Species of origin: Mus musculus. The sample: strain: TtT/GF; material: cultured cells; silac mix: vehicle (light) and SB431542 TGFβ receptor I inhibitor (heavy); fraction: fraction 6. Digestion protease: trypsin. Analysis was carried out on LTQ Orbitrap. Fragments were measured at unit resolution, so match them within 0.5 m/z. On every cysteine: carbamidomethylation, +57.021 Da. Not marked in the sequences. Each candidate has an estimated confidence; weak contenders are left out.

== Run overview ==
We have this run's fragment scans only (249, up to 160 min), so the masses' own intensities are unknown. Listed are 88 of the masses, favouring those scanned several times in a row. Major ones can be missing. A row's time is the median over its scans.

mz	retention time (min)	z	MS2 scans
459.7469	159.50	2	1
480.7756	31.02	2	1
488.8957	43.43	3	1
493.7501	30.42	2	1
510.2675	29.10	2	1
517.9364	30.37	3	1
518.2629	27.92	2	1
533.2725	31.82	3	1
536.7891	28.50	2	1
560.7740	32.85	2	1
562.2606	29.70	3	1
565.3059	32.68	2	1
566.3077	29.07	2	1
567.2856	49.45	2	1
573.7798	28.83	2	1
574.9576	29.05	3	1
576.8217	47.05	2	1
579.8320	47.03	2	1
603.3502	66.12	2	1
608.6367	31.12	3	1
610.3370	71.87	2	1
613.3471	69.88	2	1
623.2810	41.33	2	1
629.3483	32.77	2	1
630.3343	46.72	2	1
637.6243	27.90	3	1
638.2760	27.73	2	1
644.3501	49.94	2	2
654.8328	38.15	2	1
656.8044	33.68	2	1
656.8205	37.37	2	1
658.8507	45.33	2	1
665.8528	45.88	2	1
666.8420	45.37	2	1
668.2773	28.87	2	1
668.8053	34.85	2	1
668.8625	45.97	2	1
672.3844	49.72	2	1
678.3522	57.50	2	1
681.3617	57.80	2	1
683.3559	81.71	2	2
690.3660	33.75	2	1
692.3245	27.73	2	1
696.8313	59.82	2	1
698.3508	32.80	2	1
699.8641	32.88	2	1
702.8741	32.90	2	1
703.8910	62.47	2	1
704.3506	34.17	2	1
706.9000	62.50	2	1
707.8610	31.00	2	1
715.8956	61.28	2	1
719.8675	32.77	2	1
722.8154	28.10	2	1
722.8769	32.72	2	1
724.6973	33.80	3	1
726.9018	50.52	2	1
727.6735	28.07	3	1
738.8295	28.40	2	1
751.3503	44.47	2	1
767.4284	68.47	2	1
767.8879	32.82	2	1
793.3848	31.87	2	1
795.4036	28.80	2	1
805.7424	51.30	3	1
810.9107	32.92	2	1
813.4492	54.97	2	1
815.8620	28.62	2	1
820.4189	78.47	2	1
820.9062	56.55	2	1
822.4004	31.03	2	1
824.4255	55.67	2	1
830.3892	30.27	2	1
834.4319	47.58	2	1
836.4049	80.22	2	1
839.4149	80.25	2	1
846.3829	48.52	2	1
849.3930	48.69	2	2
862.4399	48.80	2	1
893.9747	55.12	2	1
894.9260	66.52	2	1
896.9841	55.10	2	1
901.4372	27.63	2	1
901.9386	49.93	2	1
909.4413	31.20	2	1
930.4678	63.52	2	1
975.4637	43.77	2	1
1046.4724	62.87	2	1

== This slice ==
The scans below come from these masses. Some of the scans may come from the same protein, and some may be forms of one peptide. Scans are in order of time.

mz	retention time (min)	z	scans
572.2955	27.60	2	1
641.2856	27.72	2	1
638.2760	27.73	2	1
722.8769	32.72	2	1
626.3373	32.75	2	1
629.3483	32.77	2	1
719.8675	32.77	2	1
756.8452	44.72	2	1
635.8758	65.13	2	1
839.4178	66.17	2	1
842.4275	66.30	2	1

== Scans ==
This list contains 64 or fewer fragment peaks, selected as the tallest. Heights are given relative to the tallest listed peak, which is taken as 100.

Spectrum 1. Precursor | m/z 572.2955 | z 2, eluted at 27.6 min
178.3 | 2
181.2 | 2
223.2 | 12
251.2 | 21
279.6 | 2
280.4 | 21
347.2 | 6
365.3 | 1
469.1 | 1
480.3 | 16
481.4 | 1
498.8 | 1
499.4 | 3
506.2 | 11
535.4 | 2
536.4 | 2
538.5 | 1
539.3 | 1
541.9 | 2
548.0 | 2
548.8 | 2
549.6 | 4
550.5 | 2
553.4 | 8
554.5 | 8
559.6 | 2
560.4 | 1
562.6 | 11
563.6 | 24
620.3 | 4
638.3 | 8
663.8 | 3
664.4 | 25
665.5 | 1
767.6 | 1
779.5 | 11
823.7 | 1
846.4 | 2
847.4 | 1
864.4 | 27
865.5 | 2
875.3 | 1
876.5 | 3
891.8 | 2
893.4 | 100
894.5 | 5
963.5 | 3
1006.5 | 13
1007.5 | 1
Call: HINDSAPEVR(+6.02)
Certainty: firm
Other contenders: none
Source protein: Cytoskeleton-associated protein 5 (Ckap5, A2AGT5)
Assigned peaks:
y1	181.2
a2	223.2
b2	251.2
y2 or y5-H2O++	280.4
b3-H2O	347.2
b4	480.3
b4 isotope	481.4
y4	506.2
prec-H2O++	563.6
b6-H2O	620.3
b6	638.3
y6	664.4
y6 isotope	665.5
y7	779.5
b8-H2O	846.4
b8	864.4
b8 isotope	865.5
y8-NH3	876.5
y8	893.4
y8 isotope	894.5
b9	963.5
y9	1006.5
y9 isotope	1007.5

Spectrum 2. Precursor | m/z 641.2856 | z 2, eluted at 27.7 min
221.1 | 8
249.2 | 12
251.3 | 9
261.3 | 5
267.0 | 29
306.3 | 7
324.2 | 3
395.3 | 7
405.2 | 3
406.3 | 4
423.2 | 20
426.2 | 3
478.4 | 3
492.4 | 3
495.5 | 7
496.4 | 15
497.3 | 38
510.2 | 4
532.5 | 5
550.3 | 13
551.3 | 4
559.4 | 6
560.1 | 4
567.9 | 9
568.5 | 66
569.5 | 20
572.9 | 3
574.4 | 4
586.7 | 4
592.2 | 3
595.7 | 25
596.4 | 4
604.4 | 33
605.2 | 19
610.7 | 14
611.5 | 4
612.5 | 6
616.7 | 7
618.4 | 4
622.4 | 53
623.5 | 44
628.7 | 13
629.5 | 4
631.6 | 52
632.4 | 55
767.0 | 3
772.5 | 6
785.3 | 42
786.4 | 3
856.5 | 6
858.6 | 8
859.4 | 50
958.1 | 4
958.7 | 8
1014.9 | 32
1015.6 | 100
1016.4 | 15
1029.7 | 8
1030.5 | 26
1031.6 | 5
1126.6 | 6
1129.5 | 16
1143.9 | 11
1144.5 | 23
Call: HEGVSCDACLK(+6.02)
Certainty: firm
Other contenders: none
Source protein: E3 ubiquitin-protein ligase KCMF1 (Kcmf1, Q80UY2)
Assigned peaks:
y2-NH3 or b2-H2O	249.2
b2	267.0
b3-H2O	306.3
b3	324.2
a4	395.3
b4-H2O	405.2
b4	423.2
y3	426.2
b5-H2O	492.4
y4	497.3
b5	510.2
y10++	572.9
y5	612.5
prec-H2O++	632.4
y6	772.5
b7	785.3
b7 isotope	786.4
y7	859.4
y9	1015.6
b9	1016.4
b10	1129.5
y10	1144.5

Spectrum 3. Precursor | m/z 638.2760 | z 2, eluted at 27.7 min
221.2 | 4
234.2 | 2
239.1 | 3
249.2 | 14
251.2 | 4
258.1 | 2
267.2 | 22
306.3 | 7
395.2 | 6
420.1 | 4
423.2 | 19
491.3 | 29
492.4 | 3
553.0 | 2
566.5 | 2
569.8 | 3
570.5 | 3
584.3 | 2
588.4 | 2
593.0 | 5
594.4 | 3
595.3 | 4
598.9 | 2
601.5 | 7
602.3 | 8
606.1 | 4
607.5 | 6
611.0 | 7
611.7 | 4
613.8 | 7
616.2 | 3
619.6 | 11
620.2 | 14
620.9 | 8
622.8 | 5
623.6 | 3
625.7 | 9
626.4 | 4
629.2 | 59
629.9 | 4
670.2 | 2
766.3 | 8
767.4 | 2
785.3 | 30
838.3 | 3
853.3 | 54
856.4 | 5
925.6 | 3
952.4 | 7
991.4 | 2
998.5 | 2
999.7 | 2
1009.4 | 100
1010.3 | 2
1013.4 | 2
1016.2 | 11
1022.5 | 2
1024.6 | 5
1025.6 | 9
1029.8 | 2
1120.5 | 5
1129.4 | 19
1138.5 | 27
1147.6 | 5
Compared with scan 2, this peptide measures about 6.02 Da lighter. The peaks in common include that scan's b2, b4, b7, b9 and b10. Moved by the same mass: that scan's y4 to 491.3, y6 to 766.3, y7 to 853.3, y9 to 1009.4, y10 to 1138.5.
Call: HEGVSCDACLK
Certainty: firm
Other contenders: none
Source protein: E3 ubiquitin-protein ligase KCMF1 (Kcmf1, Q80UY2)
Assigned peaks:
a2	239.1
b2-H2O	249.2
b2	267.2
b3-H2O	306.3
a4	395.2
b4	423.2
y4	491.3
y4 isotope	492.4
y10++	569.8
prec-H2O++	629.2
b6	670.2
y6	766.3
b7	785.3
b8-H2O	838.3
y7	853.3
b8	856.4
y8	952.4
y9-H2O	991.4
y9	1009.4
y9 isotope	1010.3
b9	1016.2
y10-H2O	1120.5
b10	1129.4
y10	1138.5

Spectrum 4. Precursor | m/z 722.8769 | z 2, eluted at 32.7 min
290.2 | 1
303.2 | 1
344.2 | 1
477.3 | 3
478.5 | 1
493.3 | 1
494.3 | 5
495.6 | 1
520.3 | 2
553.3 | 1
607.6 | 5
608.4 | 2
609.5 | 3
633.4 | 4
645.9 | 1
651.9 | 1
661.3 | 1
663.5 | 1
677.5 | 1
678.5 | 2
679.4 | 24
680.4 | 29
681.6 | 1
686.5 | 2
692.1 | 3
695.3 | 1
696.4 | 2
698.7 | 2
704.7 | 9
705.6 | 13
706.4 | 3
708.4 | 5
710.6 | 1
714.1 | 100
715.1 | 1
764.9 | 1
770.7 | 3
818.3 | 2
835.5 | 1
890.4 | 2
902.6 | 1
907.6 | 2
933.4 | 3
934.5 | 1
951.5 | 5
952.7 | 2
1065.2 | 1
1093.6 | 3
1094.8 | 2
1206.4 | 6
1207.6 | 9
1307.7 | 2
Call: HTLGENIADNGGLK(+6.02)
Certainty: firm
Other contenders: none
Source protein: Endothelin-converting enzyme 1 (Ece1, Q4PZA2)
Assigned peaks:
y5-NH3	477.3
y5	494.3
y6	609.5
y7	680.4
prec-H2O++	714.1
b8-H2O	818.3
b9-H2O	933.4
b9	951.5
y11	1093.6
y11 isotope	1094.8
y13	1307.7

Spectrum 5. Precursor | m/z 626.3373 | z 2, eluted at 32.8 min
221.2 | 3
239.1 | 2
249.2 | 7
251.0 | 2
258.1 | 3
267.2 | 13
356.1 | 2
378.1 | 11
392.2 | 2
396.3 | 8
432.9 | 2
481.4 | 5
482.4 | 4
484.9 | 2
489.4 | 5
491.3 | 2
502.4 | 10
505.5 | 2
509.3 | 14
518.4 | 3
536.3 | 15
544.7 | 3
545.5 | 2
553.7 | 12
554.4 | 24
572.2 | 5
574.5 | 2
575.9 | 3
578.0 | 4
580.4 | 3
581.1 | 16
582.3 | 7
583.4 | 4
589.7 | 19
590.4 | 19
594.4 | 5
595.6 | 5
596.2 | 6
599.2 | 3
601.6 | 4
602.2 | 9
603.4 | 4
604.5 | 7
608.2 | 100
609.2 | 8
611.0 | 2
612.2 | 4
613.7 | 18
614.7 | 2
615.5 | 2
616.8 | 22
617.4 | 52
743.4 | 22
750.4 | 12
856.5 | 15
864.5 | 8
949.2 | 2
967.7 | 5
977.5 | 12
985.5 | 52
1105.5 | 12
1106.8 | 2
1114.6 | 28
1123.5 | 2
Call: HEEILQNLQK
Certainty: firm
Other contenders: none
Source protein: CAP-Gly domain-containing linker protein 1 (Clip1, Q922J3)
Assigned peaks:
b2-H2O	249.2
y2-NH3	258.1
b2	267.2
b3-H2O	378.1
b3	396.3
a4	481.4
b4-H2O	491.3
y4	502.4
b4	509.3
a5	594.4
b5-H2O	604.5
prec-H2O++	617.4
y6	743.4
b6	750.4
y7	856.5
b7	864.5
y8-H2O	967.7
b8	977.5
y8	985.5
b9	1105.5
y9	1114.6

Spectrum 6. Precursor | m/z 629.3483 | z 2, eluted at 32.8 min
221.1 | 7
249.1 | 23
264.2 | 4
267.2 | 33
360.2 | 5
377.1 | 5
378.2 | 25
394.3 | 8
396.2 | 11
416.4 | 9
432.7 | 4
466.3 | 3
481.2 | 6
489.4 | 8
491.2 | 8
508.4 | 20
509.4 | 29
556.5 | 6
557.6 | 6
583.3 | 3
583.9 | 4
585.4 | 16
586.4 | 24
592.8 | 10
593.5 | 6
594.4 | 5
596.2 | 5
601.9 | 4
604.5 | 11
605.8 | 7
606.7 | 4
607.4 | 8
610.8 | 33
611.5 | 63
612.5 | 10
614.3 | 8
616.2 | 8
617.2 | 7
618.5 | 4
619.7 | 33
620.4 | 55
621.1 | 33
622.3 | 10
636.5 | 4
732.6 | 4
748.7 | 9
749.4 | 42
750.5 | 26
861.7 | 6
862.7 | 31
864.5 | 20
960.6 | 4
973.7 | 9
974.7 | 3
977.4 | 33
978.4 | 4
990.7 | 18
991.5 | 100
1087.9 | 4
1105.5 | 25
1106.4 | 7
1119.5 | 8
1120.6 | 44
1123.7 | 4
Relative to scan 5, the neutral mass is about 6.02 Da heavier. Recurring here: scan 5's b2, b3, b4, b7, b8 and b9. Moved by the same mass: that scan's y4 to 508.4, y6 to 749.4, y7 to 862.7, y8 to 991.5, y9 to 1120.6.
Call: HEEILQNLQK(+6.02)
Certainty: firm
Other contenders: none
Source protein: CAP-Gly domain-containing linker protein 1 (Clip1, Q922J3)
Assigned peaks:
b2-H2O	249.1
y2-NH3	264.2
b2	267.2
b3-H2O	378.2
y3	394.3
b3	396.2
a4	481.2
b8++	489.4
b4-H2O	491.2
y4	508.4
b4	509.4
b5-H2O	604.5
y5-H2O	618.5
prec-H2O++	620.4
y5	636.5
y6	749.4
y7	862.7
b7	864.5
b8-NH3	960.6
y8-H2O	973.7
b8	977.4
b8 isotope	978.4
y8	991.5
b9	1105.5
b9 isotope	1106.4
y9	1120.6

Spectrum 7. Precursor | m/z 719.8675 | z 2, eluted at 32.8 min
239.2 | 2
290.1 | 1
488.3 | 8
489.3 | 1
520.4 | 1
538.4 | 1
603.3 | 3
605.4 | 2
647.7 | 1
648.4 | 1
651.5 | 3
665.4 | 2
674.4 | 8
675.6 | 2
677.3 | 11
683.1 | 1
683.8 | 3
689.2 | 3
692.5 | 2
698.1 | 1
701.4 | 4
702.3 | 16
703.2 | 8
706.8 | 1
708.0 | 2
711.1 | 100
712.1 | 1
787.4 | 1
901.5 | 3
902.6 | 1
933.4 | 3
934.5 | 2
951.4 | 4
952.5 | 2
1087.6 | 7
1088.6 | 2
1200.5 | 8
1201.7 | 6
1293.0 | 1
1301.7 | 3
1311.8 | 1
Against scan 4, this peptide measures about 6.02 Da lighter. Recurring here: that scan's b9. Moved by the same mass: scan 4's y5 to 488.3, y6 to 603.3, y7 to 674.4, y11 to 1087.6, y13 to 1301.7.
Call: HTLGENIADNGGLK
Certainty: firm
Other contenders: none
Source protein: Endothelin-converting enzyme 1 (Ece1, Q4PZA2)
Assigned peaks:
b2	239.2
y5	488.3
y5 isotope	489.3
y6	603.3
y13++	651.5
y7	674.4
prec-H2O++	711.1
y9	901.5
y9 isotope	902.6
b9-H2O	933.4
b9	951.4
b9 isotope	952.5
y11	1087.6
y11 isotope	1088.6
y12	1200.5
y12 isotope	1201.7
y13	1301.7

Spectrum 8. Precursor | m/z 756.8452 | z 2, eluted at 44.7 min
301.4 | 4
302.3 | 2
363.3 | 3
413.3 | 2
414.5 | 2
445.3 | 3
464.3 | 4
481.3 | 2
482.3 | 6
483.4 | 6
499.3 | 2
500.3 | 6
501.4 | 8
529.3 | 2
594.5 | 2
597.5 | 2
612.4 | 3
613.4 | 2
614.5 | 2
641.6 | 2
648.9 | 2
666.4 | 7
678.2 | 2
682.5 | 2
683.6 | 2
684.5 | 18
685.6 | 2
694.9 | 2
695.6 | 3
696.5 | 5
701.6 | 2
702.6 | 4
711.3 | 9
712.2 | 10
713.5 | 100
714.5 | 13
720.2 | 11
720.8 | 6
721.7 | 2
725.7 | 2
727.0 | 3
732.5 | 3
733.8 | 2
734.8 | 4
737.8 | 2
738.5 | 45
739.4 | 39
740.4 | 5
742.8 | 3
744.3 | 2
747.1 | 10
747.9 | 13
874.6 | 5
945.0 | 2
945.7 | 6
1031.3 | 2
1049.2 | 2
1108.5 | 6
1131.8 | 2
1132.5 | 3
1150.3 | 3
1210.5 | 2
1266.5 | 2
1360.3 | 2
Call: MDGTYACSYTPLK(+6.02)
Certainty: good
Other contenders: none
Source protein: Filamin-B (Flnb, Q80X90)
Assigned peaks:
y3	363.3
y4	464.3
y6-H2O	696.5
prec-H2O++	747.9
y7	874.6
y8	945.7
b9-H2O	1031.3
y9	1108.5
b10-H2O	1132.5
b10	1150.3

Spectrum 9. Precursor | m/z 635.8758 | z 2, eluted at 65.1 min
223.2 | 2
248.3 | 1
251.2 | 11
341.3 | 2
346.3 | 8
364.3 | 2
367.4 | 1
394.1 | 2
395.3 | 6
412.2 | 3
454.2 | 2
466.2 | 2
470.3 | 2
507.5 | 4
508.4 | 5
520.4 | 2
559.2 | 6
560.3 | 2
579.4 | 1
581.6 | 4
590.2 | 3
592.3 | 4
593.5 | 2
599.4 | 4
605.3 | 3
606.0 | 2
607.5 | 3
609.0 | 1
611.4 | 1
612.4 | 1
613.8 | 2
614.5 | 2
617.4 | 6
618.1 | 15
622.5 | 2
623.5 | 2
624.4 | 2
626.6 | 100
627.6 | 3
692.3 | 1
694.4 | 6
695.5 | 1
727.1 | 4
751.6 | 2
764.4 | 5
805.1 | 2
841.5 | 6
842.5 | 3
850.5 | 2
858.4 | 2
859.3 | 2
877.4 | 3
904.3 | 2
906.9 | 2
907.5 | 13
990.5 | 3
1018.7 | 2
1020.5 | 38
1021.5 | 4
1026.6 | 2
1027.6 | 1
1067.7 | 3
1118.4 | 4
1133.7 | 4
Call: HLLGVEDLLQK(+6.02)
Certainty: firm
Other contenders: none
Source protein: Spectrin beta chain, non-erythrocytic 1 (Sptbn1, Q62261)
Assigned peaks:
a2	223.2
b2	251.2
b3-H2O	346.3
b3	364.3
y4	507.5
b5	520.4
y5-NH3	605.3
y5	622.5
prec-H2O++	626.6
b7	764.4
b8	877.4
y8	907.5
b9	990.5
y9	1020.5
y9 isotope	1021.5
b10	1118.4
y10	1133.7

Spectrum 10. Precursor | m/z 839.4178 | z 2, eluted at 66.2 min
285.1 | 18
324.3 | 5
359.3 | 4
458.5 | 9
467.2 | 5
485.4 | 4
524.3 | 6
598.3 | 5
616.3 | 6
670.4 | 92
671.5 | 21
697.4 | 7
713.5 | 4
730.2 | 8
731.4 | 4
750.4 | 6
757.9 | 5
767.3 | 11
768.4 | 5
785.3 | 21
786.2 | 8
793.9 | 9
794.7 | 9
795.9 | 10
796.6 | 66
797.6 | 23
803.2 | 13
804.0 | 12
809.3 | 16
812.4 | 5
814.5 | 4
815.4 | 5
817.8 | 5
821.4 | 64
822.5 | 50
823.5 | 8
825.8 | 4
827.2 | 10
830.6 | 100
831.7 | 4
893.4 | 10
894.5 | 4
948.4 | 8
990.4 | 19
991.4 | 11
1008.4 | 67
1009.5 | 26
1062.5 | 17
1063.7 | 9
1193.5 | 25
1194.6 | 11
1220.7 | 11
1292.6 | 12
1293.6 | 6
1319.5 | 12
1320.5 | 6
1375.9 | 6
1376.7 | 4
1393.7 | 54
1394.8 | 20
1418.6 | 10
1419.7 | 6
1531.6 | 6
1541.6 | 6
Call: HFTVMNYDPDVVLK
Certainty: firm
Other contenders: none
Source protein: Tubulin--tyrosine ligase-like protein 12 (Ttll12, Q3UDE2)
Assigned peaks:
b2	285.1
y3	359.3
b4-H2O	467.2
b4	485.4
b5-H2O	598.3
b5	616.3
y6	670.4
y6 isotope	671.5
y12++	697.4
b6	730.2
b6 isotope	731.4
y7	785.3
y7 isotope	786.2
prec-H2O++	830.6
b7	893.4
b7 isotope	894.5
y8	948.4
b8-H2O	990.4
b8	1008.4
b8 isotope	1009.5
y9	1062.5
y9 isotope	1063.7
y10	1193.5
y10 isotope	1194.6
y11	1292.6
y11 isotope	1293.6
b11	1319.5
b11 isotope	1320.5
y12	1393.7
y12 isotope	1394.8
b12	1418.6
b12 isotope	1419.7
b13	1531.6

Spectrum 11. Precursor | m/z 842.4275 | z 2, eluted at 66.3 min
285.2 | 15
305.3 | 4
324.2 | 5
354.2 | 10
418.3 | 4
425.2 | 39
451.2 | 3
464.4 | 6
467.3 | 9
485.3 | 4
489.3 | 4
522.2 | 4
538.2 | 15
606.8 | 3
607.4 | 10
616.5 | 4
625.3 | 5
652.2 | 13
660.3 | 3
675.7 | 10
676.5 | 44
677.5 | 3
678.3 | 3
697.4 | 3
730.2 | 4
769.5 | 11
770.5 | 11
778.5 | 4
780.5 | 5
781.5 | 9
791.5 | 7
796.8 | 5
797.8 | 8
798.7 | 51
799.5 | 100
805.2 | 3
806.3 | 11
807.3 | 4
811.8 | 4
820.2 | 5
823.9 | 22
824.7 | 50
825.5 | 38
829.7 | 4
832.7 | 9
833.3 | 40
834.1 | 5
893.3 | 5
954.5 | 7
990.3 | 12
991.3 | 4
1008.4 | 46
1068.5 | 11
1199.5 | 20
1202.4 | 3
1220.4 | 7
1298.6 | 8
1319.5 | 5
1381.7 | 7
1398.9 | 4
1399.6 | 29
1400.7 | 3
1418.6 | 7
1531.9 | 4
Relative to scan 10, the neutral mass is about 6.02 Da heavier. Recurring here: that scan's b2, b4, b6, b7, b8, b11, b12 and b13. Shifted by that mass: scan 10's y6 to 676.5, y7 to 791.5, y8 to 954.5, y9 to 1068.5, y10 to 1199.5.
Call: HFTVMNYDPDVVLK(+6.02)
Certainty: firm
Other contenders: none
Source protein: Tubulin--tyrosine ligase-like protein 12 (Ttll12, Q3UDE2)
Assigned peaks:
b2	285.2
y4	464.4
b4-H2O	467.3
b4	485.3
y6	676.5
y6 isotope	677.5
b6	730.2
y7	791.5
prec-H2O++	833.3
b7	893.3
y8	954.5
b8-H2O	990.3
b8	1008.4
y9	1068.5
y10	1199.5
b10-H2O	1202.4
b10	1220.4
y11	1298.6
b11	1319.5
y12-H2O	1381.7
y12	1399.6
b12	1418.6
b13	1531.9

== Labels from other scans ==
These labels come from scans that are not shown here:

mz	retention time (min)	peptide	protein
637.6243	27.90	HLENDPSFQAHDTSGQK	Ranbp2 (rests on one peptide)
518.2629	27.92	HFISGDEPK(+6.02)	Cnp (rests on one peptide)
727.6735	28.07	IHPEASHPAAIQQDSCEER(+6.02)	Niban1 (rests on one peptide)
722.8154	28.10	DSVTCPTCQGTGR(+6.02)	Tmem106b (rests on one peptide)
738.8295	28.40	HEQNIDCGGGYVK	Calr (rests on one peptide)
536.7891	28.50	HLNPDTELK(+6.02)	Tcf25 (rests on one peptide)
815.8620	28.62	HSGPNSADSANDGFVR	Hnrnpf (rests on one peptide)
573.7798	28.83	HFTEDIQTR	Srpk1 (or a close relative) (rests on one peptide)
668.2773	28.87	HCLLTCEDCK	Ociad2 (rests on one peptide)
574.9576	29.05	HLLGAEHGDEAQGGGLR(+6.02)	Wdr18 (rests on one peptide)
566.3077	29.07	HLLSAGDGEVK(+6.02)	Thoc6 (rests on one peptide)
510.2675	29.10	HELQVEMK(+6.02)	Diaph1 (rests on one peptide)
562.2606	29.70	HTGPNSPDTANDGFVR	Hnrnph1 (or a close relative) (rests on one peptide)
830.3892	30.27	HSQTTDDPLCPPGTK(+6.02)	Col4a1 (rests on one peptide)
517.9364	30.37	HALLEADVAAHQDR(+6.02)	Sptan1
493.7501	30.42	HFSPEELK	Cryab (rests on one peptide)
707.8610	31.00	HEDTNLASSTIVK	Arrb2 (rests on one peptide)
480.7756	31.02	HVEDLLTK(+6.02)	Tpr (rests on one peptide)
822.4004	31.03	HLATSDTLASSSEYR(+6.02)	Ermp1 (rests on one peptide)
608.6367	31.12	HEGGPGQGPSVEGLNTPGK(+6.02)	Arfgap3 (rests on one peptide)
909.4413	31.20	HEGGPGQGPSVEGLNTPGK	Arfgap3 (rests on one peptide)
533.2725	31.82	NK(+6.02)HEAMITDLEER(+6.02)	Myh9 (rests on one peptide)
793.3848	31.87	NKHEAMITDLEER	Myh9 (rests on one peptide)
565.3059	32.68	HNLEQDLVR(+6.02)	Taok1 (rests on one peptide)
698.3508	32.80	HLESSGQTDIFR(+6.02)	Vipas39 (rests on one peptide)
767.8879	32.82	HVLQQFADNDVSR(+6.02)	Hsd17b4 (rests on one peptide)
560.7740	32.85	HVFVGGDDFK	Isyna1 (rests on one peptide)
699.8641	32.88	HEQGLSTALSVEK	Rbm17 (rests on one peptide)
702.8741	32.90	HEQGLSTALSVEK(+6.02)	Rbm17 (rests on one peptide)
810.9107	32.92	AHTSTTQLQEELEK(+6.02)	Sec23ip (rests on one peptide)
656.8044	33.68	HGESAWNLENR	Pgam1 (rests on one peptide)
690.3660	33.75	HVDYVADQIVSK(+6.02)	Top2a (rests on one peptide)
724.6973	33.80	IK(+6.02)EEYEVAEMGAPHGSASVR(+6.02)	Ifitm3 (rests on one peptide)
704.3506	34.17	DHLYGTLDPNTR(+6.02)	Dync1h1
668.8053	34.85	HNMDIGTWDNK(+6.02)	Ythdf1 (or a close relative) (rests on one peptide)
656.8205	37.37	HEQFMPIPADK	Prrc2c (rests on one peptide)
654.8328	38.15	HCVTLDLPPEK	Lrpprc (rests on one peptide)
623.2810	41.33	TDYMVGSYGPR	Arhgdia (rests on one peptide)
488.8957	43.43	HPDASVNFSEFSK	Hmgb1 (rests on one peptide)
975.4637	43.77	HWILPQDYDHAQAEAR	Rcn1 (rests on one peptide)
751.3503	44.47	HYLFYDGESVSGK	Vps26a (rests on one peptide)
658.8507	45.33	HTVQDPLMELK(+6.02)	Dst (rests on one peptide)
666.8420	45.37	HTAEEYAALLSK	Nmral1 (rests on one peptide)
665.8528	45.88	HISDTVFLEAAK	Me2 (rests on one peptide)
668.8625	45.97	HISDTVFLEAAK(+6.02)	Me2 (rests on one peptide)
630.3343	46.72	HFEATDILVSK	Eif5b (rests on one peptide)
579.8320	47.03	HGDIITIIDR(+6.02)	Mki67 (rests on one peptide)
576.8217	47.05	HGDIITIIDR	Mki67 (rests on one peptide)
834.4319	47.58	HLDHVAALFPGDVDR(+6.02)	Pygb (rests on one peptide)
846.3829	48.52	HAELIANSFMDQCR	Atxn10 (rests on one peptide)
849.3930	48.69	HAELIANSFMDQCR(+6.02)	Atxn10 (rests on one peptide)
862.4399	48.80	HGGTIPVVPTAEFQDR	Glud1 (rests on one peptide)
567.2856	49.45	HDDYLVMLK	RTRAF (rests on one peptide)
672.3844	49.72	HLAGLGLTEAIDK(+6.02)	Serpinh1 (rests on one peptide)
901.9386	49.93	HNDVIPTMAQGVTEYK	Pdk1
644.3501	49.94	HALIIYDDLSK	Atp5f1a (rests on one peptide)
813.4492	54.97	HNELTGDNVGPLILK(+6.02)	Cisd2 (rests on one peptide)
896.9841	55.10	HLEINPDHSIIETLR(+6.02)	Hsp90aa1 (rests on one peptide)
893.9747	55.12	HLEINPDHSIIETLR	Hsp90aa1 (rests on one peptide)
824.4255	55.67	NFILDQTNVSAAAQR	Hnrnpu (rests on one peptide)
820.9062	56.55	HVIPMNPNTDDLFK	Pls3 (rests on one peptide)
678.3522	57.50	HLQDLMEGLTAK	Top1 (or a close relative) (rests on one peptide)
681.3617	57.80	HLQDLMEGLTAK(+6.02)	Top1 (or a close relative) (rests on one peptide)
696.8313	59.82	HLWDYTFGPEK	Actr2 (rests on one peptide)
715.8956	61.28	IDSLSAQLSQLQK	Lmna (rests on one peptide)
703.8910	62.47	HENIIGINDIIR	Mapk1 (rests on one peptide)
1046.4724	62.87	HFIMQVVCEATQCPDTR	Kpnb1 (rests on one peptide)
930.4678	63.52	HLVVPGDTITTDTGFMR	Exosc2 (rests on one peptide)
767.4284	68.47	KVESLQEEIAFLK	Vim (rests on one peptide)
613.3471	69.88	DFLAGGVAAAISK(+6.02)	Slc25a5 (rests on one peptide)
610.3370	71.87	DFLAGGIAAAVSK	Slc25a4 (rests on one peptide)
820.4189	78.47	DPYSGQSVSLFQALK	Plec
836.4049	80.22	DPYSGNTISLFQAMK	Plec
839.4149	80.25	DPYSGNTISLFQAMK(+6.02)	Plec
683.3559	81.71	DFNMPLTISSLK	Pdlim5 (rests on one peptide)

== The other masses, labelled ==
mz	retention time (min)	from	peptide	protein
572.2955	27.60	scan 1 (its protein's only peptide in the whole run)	HINDSAPEVR(+6.02)	Ckap5 (rests on one peptide)
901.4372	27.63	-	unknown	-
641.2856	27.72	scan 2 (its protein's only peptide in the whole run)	HEGVSCDACLK(+6.02)	Kcmf1 (rests on one peptide)
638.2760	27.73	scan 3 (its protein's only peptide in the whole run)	HEGVSCDACLK	Kcmf1 (rests on one peptide)
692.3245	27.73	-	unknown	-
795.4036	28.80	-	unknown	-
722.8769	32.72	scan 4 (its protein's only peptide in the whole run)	HTLGENIADNGGLK(+6.02)	Ece1 (rests on one peptide)
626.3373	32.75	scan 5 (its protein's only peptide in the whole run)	HEEILQNLQK	Clip1 (rests on one peptide)
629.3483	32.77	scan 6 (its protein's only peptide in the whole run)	HEEILQNLQK(+6.02)	Clip1 (rests on one peptide)
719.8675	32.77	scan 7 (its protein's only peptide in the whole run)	HTLGENIADNGGLK	Ece1 (rests on one peptide)
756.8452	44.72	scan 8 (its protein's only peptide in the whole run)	MDGTYACSYTPLK(+6.02)	Flnb (rests on one peptide)
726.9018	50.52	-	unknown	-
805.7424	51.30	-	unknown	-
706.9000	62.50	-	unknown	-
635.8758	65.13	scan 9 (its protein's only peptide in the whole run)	HLLGVEDLLQK(+6.02)	Sptbn1 (rests on one peptide)
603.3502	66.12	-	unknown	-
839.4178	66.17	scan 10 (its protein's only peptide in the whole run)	HFTVMNYDPDVVLK	Ttll12 (rests on one peptide)
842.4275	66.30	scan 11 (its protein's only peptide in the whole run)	HFTVMNYDPDVVLK(+6.02)	Ttll12 (rests on one peptide)
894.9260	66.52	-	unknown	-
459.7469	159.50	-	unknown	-